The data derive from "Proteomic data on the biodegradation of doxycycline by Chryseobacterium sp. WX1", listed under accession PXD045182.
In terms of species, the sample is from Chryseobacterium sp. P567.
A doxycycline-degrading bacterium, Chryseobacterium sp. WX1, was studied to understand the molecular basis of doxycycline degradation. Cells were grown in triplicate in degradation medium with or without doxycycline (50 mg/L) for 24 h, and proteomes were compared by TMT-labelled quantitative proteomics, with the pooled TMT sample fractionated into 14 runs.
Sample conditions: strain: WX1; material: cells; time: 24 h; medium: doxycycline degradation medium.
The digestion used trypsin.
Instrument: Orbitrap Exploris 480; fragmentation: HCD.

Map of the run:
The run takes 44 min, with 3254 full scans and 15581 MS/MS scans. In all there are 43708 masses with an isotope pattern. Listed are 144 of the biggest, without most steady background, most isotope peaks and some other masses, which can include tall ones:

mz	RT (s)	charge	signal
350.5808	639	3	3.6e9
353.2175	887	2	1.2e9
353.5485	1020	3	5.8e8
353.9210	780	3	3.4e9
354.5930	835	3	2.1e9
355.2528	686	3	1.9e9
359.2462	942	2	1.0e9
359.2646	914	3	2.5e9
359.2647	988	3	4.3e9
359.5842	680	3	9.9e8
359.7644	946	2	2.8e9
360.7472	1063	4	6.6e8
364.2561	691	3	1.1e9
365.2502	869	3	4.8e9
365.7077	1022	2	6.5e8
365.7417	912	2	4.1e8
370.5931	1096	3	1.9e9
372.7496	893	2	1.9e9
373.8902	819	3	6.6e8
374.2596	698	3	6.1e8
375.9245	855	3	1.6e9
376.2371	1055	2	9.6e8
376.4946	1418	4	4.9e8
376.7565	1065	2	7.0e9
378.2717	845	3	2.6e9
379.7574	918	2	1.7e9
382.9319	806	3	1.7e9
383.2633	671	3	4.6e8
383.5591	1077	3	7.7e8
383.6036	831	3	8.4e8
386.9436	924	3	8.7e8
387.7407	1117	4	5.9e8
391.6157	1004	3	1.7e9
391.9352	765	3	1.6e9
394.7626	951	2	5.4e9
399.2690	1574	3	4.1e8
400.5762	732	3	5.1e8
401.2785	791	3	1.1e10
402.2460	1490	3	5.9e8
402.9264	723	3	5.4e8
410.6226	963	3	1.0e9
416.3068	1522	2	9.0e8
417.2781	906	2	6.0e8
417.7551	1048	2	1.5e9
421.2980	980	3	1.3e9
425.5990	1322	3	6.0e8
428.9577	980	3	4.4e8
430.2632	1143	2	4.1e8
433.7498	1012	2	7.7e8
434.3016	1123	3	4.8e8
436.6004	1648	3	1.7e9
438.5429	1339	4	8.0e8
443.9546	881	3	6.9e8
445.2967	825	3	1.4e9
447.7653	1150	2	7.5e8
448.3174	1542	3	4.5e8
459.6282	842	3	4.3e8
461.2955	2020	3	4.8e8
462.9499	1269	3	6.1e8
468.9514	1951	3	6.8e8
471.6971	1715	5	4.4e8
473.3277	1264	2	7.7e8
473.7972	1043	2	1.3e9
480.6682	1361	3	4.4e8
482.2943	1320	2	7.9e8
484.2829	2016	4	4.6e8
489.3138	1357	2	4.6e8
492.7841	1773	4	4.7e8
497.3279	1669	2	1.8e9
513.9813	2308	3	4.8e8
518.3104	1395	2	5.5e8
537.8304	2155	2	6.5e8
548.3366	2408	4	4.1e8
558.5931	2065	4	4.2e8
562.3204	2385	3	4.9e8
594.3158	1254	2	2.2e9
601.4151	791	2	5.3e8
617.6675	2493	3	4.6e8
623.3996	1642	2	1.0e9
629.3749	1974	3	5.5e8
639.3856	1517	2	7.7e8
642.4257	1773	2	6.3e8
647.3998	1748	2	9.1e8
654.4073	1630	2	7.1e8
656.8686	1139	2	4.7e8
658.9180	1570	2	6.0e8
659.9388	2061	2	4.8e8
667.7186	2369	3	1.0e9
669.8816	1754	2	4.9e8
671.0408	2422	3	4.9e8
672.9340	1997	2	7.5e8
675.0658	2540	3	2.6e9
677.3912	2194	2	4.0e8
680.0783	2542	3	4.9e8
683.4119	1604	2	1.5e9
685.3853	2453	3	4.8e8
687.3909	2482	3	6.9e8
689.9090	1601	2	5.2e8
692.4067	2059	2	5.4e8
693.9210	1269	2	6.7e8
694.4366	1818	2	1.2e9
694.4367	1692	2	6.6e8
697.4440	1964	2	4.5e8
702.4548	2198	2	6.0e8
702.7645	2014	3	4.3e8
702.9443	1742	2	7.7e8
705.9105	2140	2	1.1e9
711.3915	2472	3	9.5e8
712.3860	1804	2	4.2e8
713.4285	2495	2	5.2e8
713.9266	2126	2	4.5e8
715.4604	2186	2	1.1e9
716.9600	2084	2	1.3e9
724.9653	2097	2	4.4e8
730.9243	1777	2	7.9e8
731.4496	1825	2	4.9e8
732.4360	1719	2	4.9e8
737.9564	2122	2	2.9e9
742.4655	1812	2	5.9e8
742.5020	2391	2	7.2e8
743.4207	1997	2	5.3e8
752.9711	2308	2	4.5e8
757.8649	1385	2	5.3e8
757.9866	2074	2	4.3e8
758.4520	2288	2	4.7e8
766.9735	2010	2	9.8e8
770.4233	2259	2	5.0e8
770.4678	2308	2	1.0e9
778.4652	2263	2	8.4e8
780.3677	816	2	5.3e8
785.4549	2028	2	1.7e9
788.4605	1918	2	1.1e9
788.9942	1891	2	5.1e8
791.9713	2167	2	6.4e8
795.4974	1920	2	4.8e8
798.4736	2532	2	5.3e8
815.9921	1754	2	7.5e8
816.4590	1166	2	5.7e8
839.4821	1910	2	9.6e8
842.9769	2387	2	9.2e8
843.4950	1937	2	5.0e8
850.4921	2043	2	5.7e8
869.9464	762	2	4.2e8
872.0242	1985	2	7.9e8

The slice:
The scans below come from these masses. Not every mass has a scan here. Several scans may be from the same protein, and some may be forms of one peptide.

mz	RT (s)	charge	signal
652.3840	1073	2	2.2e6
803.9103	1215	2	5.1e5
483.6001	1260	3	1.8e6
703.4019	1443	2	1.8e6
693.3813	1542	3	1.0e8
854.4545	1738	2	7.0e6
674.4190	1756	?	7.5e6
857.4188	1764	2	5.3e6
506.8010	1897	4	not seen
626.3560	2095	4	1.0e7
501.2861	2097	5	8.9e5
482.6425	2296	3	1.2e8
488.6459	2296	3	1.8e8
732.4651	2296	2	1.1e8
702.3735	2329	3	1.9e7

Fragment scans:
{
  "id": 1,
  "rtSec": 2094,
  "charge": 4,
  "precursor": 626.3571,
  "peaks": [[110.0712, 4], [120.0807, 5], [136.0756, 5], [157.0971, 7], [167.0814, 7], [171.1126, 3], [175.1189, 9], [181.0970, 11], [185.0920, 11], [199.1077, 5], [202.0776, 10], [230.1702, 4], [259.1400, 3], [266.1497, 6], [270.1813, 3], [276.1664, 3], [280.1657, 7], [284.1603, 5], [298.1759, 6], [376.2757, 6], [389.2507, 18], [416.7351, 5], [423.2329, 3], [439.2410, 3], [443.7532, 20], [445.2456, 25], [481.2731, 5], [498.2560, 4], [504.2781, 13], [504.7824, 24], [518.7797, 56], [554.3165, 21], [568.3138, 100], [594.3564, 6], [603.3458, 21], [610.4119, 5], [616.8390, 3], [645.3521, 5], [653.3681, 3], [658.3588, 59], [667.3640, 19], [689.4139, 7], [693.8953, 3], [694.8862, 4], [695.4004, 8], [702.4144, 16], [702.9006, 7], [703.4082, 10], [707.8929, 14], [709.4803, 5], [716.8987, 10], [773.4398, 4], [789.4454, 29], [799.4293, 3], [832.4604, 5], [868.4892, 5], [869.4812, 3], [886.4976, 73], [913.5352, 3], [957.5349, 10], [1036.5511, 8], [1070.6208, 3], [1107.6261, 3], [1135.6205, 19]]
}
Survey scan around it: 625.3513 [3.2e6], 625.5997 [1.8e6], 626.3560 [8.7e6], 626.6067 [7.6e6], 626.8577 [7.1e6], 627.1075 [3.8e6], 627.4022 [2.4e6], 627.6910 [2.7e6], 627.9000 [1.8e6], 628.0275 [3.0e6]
Marked peaks:
- y1 +R, 175.1189
- y2 +T, 276.1664
- y3 +I, 389.2507
- y4 +D, 504.2781
- y5 +V, 603.3458
- y6 +V, 702.4144
- y7 +S, 789.4454
- y8 +P, 886.4976
- y8++, 443.7532
- y9 +A, 957.5349
- y10 +L, 1070.6208
- b2 +[+229.1629]-NH, 481.2731
- b3 +I, 594.3564
- b4 +T, 695.4004
- b5 +H, 832.4604
- b5++, 416.7351
- b6++ +G, 445.2456
- b7 +F, 1036.5511
- b7++, 518.7797
- b8 +V, 1135.6205
- b8++, 568.3138
- b9++ +P, 616.8390
- b10++ +T, 667.3640
- b11++ +V, 716.8987
- b12++ +L, 773.4398
- y2-NH3, 259.1400
- y8-H2O, 868.4892
- b10-H2O++, 658.3588
- b11-H2O++, 707.8929
- a8, 1107.6261
- int(PS-CO), 157.0971
- int(PS-H2O), 167.0814
- int(PT-CO), 171.1126
- int(PT-H2O), 181.0970
- int(PS), 185.0920
- int(PT), 199.1077
- int(PSV-H2O), 266.1497
- int(VPT-H2O), 280.1657
- int(PSV), 284.1603
- int(VPT), 298.1759
- int(PSVVD), 498.2560
- imm H, 110.0712
- imm F, 120.0807
- cleaved tag, 230.1702
Leading candidate: [+229.1629]-NHITHGFVPTVLAPSVVDITR (confidence 0.99)
Protein: Amino acid adenylation domain-containing protein (EU348_18460, A0A411DRQ5, Chryseobacterium indologenes)

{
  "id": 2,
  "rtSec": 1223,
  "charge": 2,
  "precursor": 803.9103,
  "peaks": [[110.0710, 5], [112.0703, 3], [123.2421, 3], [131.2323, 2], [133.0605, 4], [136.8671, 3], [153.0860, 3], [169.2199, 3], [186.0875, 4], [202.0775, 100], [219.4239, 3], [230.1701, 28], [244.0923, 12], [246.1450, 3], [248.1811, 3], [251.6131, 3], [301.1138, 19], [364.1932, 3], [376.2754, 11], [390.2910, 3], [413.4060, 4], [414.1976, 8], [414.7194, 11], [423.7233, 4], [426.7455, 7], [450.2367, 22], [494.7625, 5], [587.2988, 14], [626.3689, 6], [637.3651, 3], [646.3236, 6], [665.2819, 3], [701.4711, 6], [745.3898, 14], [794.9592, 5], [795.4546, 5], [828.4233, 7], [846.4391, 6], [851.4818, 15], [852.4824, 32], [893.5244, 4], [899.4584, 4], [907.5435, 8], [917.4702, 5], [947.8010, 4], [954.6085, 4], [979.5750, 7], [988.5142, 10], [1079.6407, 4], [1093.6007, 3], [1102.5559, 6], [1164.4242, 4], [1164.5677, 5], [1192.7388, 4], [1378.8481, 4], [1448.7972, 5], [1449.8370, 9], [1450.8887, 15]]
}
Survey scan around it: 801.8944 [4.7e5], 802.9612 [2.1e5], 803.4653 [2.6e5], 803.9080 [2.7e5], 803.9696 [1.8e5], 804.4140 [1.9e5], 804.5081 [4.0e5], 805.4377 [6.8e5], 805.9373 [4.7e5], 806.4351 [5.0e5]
Marked peaks:
- y1 +N, 133.0605
- y2 +L, 246.1450
- b4, 646.3236
- b5 +V, 745.3898
- b6 +T, 846.4391
- b7 +A, 917.4702
- b8 +A, 988.5142
- b9 +N, 1102.5559
- b6-H2O, 828.4233
- b7-H2O, 899.4584
- cleaved tag, 230.1701
Leading candidate: [+229.1629]-EEGTVTAANASTLN (confidence 0.90)
Protein: acetyl-CoA C-acetyltransferase (EU348_02640, A0A411DIA1, Chryseobacterium indologenes)

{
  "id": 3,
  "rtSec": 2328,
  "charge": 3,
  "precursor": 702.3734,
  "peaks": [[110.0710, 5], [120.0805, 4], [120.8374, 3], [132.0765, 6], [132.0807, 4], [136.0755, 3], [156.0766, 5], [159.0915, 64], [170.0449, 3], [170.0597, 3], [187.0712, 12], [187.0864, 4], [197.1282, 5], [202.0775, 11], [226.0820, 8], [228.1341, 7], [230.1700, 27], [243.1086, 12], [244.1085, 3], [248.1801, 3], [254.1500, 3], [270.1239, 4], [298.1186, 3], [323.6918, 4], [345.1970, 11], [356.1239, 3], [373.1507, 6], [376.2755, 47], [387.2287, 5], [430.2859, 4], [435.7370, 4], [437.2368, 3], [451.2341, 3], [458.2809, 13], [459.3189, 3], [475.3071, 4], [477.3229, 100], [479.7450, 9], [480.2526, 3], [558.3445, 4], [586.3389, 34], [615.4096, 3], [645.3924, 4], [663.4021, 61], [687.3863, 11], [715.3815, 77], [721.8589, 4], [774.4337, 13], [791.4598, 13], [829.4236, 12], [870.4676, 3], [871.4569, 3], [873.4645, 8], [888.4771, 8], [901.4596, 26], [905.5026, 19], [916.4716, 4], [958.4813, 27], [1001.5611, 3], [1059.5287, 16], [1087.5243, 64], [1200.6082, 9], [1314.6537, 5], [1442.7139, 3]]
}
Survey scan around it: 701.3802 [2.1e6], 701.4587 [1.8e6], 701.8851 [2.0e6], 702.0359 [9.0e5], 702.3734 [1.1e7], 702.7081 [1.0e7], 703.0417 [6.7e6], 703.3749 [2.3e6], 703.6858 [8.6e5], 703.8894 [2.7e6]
Marked peaks:
- y1 +K[+229.1629], 376.2755
- y2 +T, 477.3229
- y3 +W, 663.4021
- y4 +Q, 791.4598
- y5 +N, 905.5026
- b1 +[+229.1629]-D, 345.1970
- b2 +L, 458.2809
- b3 +Q, 586.3389
- b4 +E, 715.3815
- b5 +W, 901.4596
- b6 +G, 958.4813
- b7 +E, 1087.5243
- b8 +I, 1200.6082
- b9 +N, 1314.6537
- b10 +Q, 1442.7139
- y3-H2O, 645.3924
- y3-NH3++, 323.6918
- y4-NH3, 774.4337
- y4-H2O++, 387.2287
- y5-NH3, 888.4771
- y6-NH3, 1001.5611
- a2, 430.2859
- a3, 558.3445
- a4, 687.3863
- a5, 873.4645
- a7, 1059.5287
- int(GE), 187.0712
- int(IN), 228.1341
- int(NQ), 243.1086
- int(WG), 244.1085
- int(EWG), 373.1507
- imm W, 159.0915
- cleaved tag, 230.1700
Leading candidate: [+229.1629]-DLQEWGEINQWTK[+229.1629] (confidence 0.99)
Protein: YchJ family protein (EU348_13945, A0A411DPC8, Chryseobacterium indologenes)

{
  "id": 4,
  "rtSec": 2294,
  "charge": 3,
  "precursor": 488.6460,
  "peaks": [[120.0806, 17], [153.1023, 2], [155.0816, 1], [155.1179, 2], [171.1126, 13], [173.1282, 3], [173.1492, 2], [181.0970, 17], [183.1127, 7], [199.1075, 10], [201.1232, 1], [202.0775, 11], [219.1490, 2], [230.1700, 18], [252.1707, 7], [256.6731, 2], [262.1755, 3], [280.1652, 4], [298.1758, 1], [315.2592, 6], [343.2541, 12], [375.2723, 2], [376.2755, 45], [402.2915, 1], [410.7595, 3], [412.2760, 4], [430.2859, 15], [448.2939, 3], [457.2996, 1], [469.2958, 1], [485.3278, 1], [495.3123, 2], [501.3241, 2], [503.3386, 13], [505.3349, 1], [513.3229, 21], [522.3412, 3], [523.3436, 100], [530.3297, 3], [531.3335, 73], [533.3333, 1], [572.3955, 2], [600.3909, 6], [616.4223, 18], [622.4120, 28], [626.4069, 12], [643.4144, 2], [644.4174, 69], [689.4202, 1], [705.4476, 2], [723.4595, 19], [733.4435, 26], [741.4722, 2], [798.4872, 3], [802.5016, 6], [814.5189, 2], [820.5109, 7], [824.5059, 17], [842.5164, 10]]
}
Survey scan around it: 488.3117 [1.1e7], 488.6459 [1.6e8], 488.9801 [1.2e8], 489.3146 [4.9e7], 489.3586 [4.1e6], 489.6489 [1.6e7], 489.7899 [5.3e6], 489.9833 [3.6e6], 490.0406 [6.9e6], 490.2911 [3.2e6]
Marked peaks:
- y1 +K[+229.1629], 376.2755
- y2 +F, 523.3436
- y2++, 262.1755
- y3 +V, 622.4120
- y4 +T, 723.4595
- y5 +P, 820.5109
- y5++, 410.7595
- b1 +[+229.1629]-I, 343.2541
- b2 +S, 430.2859
- b3 +T, 531.3335
- b4 +L, 644.4174
- b5 +P, 741.4722
- b6 +T, 842.5164
- y2-H2O, 505.3349
- y4-H2O, 705.4476
- y5-H2O, 802.5016
- b2-H2O, 412.2760
- b3-H2O, 513.3229
- b4-H2O, 626.4069
- b6-H2O, 824.5059
- a1, 315.2592
- a2, 402.2915
- a3, 503.3386
- a4, 616.4223
- a6, 814.5189
- int(PT-CO), 171.1126
- int(TV-CO), 173.1282
- int(PT-H2O), 181.0970
- int(TV-H2O), 183.1127
- int(PT), 199.1075
- int(TV), 201.1232
- int(PTV-H2O), 280.1652
- int(PTV), 298.1758
- imm F, 120.0806
- cleaved tag, 230.1700
Leading candidate: [+229.1629]-ISTLPTVFK[+229.1629] (confidence 0.99)
Protein: acetyl-CoA C-acetyltransferase (EU348_02640, A0A411DIA1, Chryseobacterium indologenes)

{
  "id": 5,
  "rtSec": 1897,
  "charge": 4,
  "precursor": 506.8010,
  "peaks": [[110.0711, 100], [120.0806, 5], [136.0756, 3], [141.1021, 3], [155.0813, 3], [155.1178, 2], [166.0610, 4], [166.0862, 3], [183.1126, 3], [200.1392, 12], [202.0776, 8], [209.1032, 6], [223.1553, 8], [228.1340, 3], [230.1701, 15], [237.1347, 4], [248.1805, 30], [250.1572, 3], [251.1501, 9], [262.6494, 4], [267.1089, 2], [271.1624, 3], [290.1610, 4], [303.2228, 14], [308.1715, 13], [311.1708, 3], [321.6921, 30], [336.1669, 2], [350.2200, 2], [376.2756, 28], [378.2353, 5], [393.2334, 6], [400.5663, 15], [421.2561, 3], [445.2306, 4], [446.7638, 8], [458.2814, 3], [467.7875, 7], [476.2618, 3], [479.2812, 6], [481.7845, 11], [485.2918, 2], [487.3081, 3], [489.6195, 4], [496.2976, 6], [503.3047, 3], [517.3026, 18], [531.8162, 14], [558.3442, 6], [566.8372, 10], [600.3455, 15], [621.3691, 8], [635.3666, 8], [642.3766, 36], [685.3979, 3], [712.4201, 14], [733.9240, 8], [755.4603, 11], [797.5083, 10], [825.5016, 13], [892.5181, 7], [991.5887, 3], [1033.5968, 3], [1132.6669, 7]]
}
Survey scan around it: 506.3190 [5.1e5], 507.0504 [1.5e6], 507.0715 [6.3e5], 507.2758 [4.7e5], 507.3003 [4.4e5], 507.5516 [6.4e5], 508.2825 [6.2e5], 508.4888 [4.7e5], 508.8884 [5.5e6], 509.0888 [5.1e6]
Marked peaks:
- y1 +K[+229.1629], 376.2756
- y3 +HE, 642.3766
- y3++, 321.6921
- y4 +I, 755.4603
- y4++, 378.2353
- y5 +H, 892.5181
- y5++, 446.7638
- y6 +V, 991.5887
- y6++, 496.2976
- y7++ +A, 531.8162
- y8++ +H, 600.3455
- y8+++, 400.5663
- y10++ +GI, 685.3979
- y11++ +P, 733.9240
- y11+++, 489.6195
- b3 +[+229.1629]-NLT, 558.3442
- b5 +PG, 712.4201
- b6 +I, 825.5016
- b7++ +H, 481.7845
- b8 +A, 1033.5968
- b8++, 517.3026
- b9 +V, 1132.6669
- b9++, 566.8372
- b10++ +H, 635.3666
- y2-H2O, 487.3081
- a6, 797.5083
- int(PG), 155.0813
- int(HA), 209.1032
- int(IH-CO), 223.1553
- int(VH), 237.1347
- int(IH), 251.1501
- int(HE), 267.1089
- int(GIH), 308.1715
- int(VHI), 350.2200
- int(IHAV), 421.2561
- int(HAVH), 445.2306
- int(PGIHA), 476.2618
- imm H, 110.0711
- cleaved tag, 230.1701
Leading candidate: [+229.1629]-NLTPGIHAVHIHEK[+229.1629] (confidence 0.99)
Protein: Superoxide dismutase family protein (EU348_19070, A0A411DS59, Chryseobacterium indologenes)

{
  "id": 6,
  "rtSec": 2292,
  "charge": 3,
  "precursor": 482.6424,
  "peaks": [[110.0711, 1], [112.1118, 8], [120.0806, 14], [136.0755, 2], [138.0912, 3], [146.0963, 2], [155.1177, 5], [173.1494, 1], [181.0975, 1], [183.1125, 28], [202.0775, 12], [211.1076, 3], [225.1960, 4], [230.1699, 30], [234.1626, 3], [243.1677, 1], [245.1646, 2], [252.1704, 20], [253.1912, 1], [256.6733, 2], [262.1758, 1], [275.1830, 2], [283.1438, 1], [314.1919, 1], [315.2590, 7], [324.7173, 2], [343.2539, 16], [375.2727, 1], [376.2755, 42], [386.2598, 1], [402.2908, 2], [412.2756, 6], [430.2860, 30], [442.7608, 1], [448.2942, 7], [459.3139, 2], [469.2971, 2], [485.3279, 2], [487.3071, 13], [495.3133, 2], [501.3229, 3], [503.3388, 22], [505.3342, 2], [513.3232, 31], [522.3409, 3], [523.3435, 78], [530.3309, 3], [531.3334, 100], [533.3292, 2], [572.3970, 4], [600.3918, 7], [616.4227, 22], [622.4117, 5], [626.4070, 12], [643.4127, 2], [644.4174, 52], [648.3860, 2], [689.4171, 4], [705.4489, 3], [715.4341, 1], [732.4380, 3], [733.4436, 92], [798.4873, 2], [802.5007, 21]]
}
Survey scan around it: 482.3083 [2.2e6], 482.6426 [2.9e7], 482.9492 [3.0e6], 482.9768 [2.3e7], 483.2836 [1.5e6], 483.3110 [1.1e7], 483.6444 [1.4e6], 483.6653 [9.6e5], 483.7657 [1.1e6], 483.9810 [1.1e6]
Against scan 4, the neutral mass is about 18.01 Da lighter. Shared peaks include that scan's b1, b2, b3, b4, y1, y2, y2++ and y3. Moved by the same mass: that scan's y4 to 705.4489, y5 to 802.5007.
Marked peaks:
- y1 +K[+229.1629], 376.2755
- y2 +F, 523.3435
- y2++, 262.1758
- y3 +V, 622.4117
- y4 +T[-18.0106], 705.4489
- y5 +P, 802.5007
- b1 +[+229.1629]-I, 343.2539
- b2 +S, 430.2860
- b3 +T, 531.3334
- b4 +L, 644.4174
- y2-H2O, 505.3342
- b2-H2O, 412.2756
- b3-H2O, 513.3232
- b4-H2O, 626.4070
- a1, 315.2590
- a2, 402.2908
- a3, 503.3388
- a4, 616.4227
- int(T[-18.0106]V-CO), 155.1177
- int(PT[-18.0106]), 181.0975
- int(T[-18.0106]V), 183.1125
- imm F, 120.0806
- cleaved tag, 230.1699
Leading candidate: [+229.1629]-ISTLPT[-18.0106]VFK[+229.1629] (confidence 0.90)
Protein: acetyl-CoA C-acetyltransferase (EU348_02640, A0A411DIA1, Chryseobacterium indologenes)

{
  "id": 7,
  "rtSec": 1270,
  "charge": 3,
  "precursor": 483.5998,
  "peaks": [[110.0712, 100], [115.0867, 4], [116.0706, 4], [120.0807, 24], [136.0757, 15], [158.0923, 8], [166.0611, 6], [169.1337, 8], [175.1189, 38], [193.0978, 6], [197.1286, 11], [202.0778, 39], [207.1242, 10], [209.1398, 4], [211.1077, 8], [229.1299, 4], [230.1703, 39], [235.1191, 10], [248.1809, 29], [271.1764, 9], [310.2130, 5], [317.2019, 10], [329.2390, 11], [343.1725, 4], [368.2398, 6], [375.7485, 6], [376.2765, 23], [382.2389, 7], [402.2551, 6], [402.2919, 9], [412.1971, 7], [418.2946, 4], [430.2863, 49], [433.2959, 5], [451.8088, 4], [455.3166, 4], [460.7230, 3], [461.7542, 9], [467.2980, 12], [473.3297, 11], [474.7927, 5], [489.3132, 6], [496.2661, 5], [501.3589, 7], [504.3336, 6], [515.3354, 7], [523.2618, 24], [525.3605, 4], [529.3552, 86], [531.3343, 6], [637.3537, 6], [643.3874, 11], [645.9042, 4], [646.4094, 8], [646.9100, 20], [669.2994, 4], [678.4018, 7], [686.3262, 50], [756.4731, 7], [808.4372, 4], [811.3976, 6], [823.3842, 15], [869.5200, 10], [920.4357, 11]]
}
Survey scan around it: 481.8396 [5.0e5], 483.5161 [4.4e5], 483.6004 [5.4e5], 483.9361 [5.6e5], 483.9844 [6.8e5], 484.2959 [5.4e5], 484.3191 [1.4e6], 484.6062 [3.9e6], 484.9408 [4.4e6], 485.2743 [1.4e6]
Marked peaks:
- y1 +R, 175.1189
- y4 +YNA, 523.2618
- y5 +Y, 686.3262
- y6 +H, 823.3842
- y6++, 412.1971
- y7 +P, 920.4357
- y7++, 460.7230
- b1 +[+229.1629]-S, 317.2019
- b2 +L, 430.2863
- b3 +V, 529.3552
- b5++ +PH, 382.2389
- y1-NH3, 158.0923
- y2-NH3, 229.1299
- y3-NH3, 343.1725
- y5-NH3, 669.2994
- a2, 402.2919
- a3, 501.3589
- int(VP-CO), 169.1337
- int(VP), 197.1286
- int(PH-CO), 207.1242
- int(PH), 235.1191
- int(LVP), 310.2130
- imm H, 110.0712
- imm Y, 136.0757
- cleaved tag, 230.1703
Leading candidate: [+229.1629]-SLVPHYYNAR (confidence 0.99)
Protein: acetyl-CoA C-acetyltransferase (EU348_02640, A0A411DIA1, Chryseobacterium indologenes)

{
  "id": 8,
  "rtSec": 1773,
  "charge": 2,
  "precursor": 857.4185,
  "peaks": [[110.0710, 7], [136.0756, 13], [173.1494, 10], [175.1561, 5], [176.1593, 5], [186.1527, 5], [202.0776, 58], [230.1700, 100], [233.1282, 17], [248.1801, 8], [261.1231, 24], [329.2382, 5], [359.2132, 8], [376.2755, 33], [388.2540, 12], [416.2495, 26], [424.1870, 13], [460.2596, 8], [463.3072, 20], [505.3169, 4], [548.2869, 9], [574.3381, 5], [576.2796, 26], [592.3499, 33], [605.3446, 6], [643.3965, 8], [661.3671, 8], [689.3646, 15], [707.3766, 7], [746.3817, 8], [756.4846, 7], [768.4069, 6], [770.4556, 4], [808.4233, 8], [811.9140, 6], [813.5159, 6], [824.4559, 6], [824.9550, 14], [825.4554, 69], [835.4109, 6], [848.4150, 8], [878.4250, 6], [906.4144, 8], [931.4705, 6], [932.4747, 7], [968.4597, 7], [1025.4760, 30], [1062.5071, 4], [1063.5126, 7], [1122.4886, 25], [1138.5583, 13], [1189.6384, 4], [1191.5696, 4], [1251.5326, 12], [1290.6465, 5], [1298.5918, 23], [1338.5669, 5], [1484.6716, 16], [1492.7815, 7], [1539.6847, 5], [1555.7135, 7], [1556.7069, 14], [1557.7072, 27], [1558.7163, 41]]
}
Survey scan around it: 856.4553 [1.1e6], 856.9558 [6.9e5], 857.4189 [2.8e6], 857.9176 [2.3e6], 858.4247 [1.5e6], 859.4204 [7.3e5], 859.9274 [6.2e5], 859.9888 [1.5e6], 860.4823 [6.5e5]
Marked peaks:
- y1 +K[+229.1629], 376.2755
- y2 +S, 463.3072
- y3 +E, 592.3499
- y4 +D, 707.3766
- y5 +T, 808.4233
- y6 +C[+57.0215], 968.4597
- y7 +G, 1025.4760
- y8 +L, 1138.5583
- y9 +C[+57.0215], 1298.5918
- b1 +[+229.1629]-W, 416.2495
- b2 +C[+57.0215], 576.2796
- b3 +L, 689.3646
- b4 +G, 746.3817
- b5 +C[+57.0215], 906.4144
- b7 +TD, 1122.4886
- b8 +E, 1251.5326
- b9 +S, 1338.5669
- y3-H2O, 574.3381
- a1, 388.2540
- a2, 548.2869
- a3, 661.3671
- a5, 878.4250
- parent-H2O++, 848.4150
- cleaved tag, 230.1700
Leading candidate: [+229.1629]-WC[+57.0215]LGC[+57.0215]TDESK[+229.1629] (confidence 0.99)
Protein: Superoxide dismutase family protein (EU348_19070, A0A411DS59, Chryseobacterium indologenes)

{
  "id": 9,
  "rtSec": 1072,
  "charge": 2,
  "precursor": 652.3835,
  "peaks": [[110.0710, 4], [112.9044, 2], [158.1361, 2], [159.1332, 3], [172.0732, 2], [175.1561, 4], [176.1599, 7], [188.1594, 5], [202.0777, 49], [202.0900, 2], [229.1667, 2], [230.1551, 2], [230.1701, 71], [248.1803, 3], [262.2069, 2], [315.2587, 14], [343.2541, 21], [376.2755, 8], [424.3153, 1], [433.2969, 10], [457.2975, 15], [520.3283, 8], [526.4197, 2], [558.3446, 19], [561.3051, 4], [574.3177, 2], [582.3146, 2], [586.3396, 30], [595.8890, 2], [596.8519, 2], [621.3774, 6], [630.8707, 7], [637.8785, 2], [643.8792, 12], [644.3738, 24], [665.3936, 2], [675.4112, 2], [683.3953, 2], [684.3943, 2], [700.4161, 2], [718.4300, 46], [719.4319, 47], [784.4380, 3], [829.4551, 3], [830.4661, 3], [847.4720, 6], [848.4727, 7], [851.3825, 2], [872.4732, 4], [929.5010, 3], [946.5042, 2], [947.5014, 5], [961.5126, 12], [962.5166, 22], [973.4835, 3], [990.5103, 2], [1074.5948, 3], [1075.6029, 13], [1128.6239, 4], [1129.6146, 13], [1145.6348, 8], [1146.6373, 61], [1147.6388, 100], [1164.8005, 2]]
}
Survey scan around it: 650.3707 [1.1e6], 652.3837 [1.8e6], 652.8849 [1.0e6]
Marked peaks:
- y1 +K[+229.1629], 376.2755
- y2 +G, 433.2969
- y3 +S, 520.3283
- y4 +T, 621.3774
- y5 +P, 718.4300
- y6 +E, 847.4720
- y7 +N, 961.5126
- b1 +[+229.1629]-L, 343.2541
- b2 +N, 457.2975
- b3 +E, 586.3396
- b4 +P, 683.3953
- b5 +T, 784.4380
- y5-H2O, 700.4161
- y6-H2O, 829.4551
- a1, 315.2587
- a3, 558.3446
- cleaved tag, 230.1701
Leading candidate: [+229.1629]-LNEPTSGK[+229.1629] (confidence 0.99)
Protein: Glycine betaine/L-proline ABC transporter ATP-binding protein (EU348_15575, A0A411DQ66, Chryseobacterium indologenes)

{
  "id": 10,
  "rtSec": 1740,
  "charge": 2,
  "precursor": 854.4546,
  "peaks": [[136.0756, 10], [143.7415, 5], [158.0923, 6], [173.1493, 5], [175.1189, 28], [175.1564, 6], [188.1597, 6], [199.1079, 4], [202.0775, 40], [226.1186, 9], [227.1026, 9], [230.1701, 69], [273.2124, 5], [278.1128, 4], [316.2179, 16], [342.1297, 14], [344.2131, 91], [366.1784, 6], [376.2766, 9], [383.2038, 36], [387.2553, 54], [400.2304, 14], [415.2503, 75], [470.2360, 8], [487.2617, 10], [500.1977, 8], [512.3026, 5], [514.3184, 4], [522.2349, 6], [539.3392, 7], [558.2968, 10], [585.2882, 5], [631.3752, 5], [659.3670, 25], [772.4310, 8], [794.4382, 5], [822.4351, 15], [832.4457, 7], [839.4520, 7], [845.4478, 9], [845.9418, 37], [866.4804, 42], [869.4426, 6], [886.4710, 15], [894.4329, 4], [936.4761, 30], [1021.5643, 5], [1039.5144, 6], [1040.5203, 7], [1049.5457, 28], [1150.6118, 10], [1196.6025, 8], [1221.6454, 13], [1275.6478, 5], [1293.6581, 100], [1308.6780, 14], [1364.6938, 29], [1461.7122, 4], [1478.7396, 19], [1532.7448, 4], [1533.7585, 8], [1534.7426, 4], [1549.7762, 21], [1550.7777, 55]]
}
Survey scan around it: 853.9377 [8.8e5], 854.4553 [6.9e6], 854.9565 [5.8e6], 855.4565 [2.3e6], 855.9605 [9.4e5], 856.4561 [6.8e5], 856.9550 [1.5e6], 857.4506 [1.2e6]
Marked peaks:
- y1 +R, 175.1189
- y3 +PQ, 400.2304
- y4 +S, 487.2617
- y5 +A, 558.2968
- y7 +IT, 772.4310
- y8 +N, 886.4710
- y10 +FY, 1196.6025
- y11 +P, 1293.6581
- y12 +A, 1364.6938
- b1 +[+229.1629]-N, 344.2131
- b2 +A, 415.2503
- b3 +P, 512.3026
- b4 +F, 659.3670
- b5 +Y, 822.4351
- b6 +N, 936.4761
- b8 +IT, 1150.6118
- b9 +A, 1221.6454
- b10 +S, 1308.6780
- y1-NH3, 158.0923
- y3-NH3, 383.2038
- y4-NH3, 470.2360
- y8-NH3, 869.4426
- y11-H2O, 1275.6478
- a1, 316.2179
- a2, 387.2553
- a4, 631.3752
- a5, 794.4382
- parent-H2O++, 845.4478
- parent-NH3++, 845.9418
- int(PQ), 226.1186
- int(YN), 278.1128
- int(PFYN), 522.2349
- imm Y, 136.0756
- cleaved tag, 230.1701
Leading candidate: [+229.1629]-NAPFYNITASPQR (confidence 0.99)
Protein: Mechanosensitive ion channel family protein (EU348_06470, A0A411DKF2, Chryseobacterium indologenes)

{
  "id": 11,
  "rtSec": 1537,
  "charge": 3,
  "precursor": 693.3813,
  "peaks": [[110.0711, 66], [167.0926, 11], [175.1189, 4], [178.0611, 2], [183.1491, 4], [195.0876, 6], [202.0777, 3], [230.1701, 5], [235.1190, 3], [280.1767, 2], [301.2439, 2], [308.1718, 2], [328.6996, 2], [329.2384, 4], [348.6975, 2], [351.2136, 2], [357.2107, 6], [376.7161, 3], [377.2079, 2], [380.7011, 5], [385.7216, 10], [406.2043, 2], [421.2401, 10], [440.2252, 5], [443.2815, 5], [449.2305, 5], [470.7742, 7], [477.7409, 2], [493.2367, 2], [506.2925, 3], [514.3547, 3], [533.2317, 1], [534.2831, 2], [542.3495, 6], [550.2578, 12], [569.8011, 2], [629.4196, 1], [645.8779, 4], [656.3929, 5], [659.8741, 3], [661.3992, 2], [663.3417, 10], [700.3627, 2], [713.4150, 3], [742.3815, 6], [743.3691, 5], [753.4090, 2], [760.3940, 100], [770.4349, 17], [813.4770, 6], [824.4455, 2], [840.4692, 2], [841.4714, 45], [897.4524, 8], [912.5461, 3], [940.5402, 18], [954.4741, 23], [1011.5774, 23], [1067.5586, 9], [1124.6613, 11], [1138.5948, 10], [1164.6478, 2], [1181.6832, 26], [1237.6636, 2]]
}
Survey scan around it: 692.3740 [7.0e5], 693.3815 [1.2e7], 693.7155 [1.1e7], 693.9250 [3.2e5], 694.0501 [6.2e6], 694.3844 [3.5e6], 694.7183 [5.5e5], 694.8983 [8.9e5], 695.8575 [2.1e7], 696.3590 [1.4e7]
Marked peaks:
- y1 +R, 175.1189
- y4 +SGS, 406.2043
- y5 +S, 493.2367
- y6 +G, 550.2578
- y7 +L, 663.3417
- y8 +P, 760.3940
- y8++, 380.7011
- y9 +H, 897.4524
- y9++, 449.2305
- y10 +G, 954.4741
- y10++, 477.7409
- y11 +L, 1067.5586
- y11++, 534.2831
- y12 +A, 1138.5948
- y12++, 569.8011
- y13 +V, 1237.6636
- b1 +[+229.1629]-V, 329.2384
- b2 +N, 443.2815
- b3 +V, 542.3495
- b4 +N, 656.3929
- b5 +G, 713.4150
- b6 +G, 770.4349
- b7 +A, 841.4714
- b8 +V, 940.5402
- b9 +A, 1011.5774
- b10 +L, 1124.6613
- b11 +G, 1181.6832
- b12++ +H, 659.8741
- y6-NH3, 533.2317
- y8-H2O, 742.3815
- y8-NH3, 743.3691
- y9-H2O++, 440.2252
- b6-NH3, 753.4090
- b7-NH3, 824.4455
- b11-NH3, 1164.6478
- a1, 301.2439
- a3, 514.3547
- a7, 813.4770
- a8, 912.5461
- int(GH-CO), 167.0926
- int(GH), 195.0876
- int(HP), 235.1190
- int(LGH), 308.1718
- imm H, 110.0711
- cleaved tag, 230.1701
Leading candidate: [+229.1629]-VNVNGGAVALGHPLGSSGSR (confidence 0.65); or [+229.1629]-VNVNGGAVAIGHPLGSSGSR (confidence 0.35)
Protein: acetyl-CoA C-acetyltransferase (EU348_02640, A0A411DIA1, Chryseobacterium indologenes)

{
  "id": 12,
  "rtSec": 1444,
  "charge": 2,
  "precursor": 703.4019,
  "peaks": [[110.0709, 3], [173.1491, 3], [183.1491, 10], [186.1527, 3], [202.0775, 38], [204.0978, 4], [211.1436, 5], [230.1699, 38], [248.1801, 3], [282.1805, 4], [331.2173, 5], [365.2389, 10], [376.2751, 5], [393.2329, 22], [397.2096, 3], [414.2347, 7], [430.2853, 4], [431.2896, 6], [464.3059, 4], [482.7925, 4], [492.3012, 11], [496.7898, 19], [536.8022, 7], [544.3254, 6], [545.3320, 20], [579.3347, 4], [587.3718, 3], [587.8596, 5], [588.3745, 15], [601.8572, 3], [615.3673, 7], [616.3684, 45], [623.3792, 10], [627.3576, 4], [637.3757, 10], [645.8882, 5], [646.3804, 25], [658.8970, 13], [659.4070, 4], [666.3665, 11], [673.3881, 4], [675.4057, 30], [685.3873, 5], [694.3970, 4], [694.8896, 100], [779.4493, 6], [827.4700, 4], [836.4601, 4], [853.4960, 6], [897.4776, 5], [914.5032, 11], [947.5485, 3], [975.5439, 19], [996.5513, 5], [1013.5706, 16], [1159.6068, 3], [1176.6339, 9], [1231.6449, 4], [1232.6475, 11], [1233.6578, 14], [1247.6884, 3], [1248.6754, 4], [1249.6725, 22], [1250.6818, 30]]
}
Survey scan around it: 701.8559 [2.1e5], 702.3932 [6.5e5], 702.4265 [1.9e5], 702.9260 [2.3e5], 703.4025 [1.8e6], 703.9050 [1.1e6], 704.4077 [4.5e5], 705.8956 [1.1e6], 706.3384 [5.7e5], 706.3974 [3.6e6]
Marked peaks:
- y2 +AN, 204.0978
- y4 +PI, 414.2347
- y6 +GR, 627.3576
- y8 +SI, 827.4700
- y9 +S, 914.5032
- y10 +V, 1013.5706
- b1 +[+229.1629]-Y, 393.2329
- b2 +V, 492.3012
- b3 +S, 579.3347
- b4 +S, 666.3665
- b5 +I, 779.4493
- b7++ +GR, 496.7898
- b9++ +PI, 601.8572
- b10++ +A, 637.3757
- y4-NH3, 397.2096
- y9-NH3, 897.4776
- y10-NH3, 996.5513
- b7-NH3, 975.5439
- b8-NH3++, 536.8022
- a1, 365.2389
- a2, 464.3059
- parent-H2O++, 694.3970
- parent-NH3++, 694.8896
- int(PI-CO), 183.1491
- int(PI), 211.1436
- int(PIA), 282.1805
- cleaved tag, 230.1699
Leading candidate: [+229.1629]-YVSSIGRPIAN (confidence 0.99)
Protein: Amino acid adenylation domain-containing protein (EU348_18460, A0A411DRQ5, Chryseobacterium indologenes)

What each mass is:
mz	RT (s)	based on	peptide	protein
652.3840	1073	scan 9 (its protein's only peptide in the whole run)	[+229.1629]-LNEPTSGK[+229.1629]	Glycine betaine/L-proline ABC transporter ATP-binding protein (A0A411DQ66) (rests on one peptide)
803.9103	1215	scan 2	[+229.1629]-EEGTVTAANASTLN	acetyl-CoA C-acetyltransferase (A0A411DIA1)
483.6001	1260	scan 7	[+229.1629]-SLVPHYYNAR	acetyl-CoA C-acetyltransferase (A0A411DIA1)
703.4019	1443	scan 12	[+229.1629]-YVSSIGRPIAN	Amino acid adenylation domain-containing protein (A0A411DRQ5)
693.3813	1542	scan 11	[+229.1629]-VNVNGGAVALGHPLGSSGSR (I or L uncertain)	acetyl-CoA C-acetyltransferase (A0A411DIA1)
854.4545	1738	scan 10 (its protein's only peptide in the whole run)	[+229.1629]-NAPFYNITASPQR	Mechanosensitive ion channel family protein (A0A411DKF2) (rests on one peptide)
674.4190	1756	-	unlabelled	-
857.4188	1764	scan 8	[+229.1629]-WC[+57.0215]LGC[+57.0215]TDESK[+229.1629]	Superoxide dismutase family protein (A0A411DS59)
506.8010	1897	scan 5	[+229.1629]-NLTPGIHAVHIHEK[+229.1629]	Superoxide dismutase family protein (A0A411DS59)
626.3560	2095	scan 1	[+229.1629]-NHITHGFVPTVLAPSVVDITR	Amino acid adenylation domain-containing protein (A0A411DRQ5)
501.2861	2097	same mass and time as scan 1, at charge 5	[+229.1629]-NHITHGFVPTVLAPSVVDITR	Amino acid adenylation domain-containing protein (A0A411DRQ5)
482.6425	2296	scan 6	[+229.1629]-ISTLPT[-18.0106]VFK[+229.1629]	acetyl-CoA C-acetyltransferase (A0A411DIA1)
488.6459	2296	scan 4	[+229.1629]-ISTLPTVFK[+229.1629]	acetyl-CoA C-acetyltransferase (A0A411DIA1)
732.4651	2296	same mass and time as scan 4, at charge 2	[+229.1629]-ISTLPTVFK[+229.1629]	acetyl-CoA C-acetyltransferase (A0A411DIA1)
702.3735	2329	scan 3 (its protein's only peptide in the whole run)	[+229.1629]-DLQEWGEINQWTK[+229.1629]	YchJ family protein (A0A411DPC8) (rests on one peptide)

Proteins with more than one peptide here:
- Scans 1 and 12: 2 peptides of Amino acid adenylation domain-containing protein (EU348_18460, A0A411DRQ5, Chryseobacterium indologenes). These scans cover residues 275-295 and 349-359 of its 1035 residues.
- Scans 2, 4, 6, 7 and 11: 4 peptides of acetyl-CoA C-acetyltransferase (EU348_02640, A0A411DIA1, Chryseobacterium indologenes). These scans cover residues 119-128, 227-235, 237-250 and 337-356 of its 392 residues.
- Scans 5 and 8: 2 peptides of Superoxide dismutase family protein (EU348_19070, A0A411DS59, Chryseobacterium indologenes). These scans cover residues 56-69 and 124-133 of its 167 residues.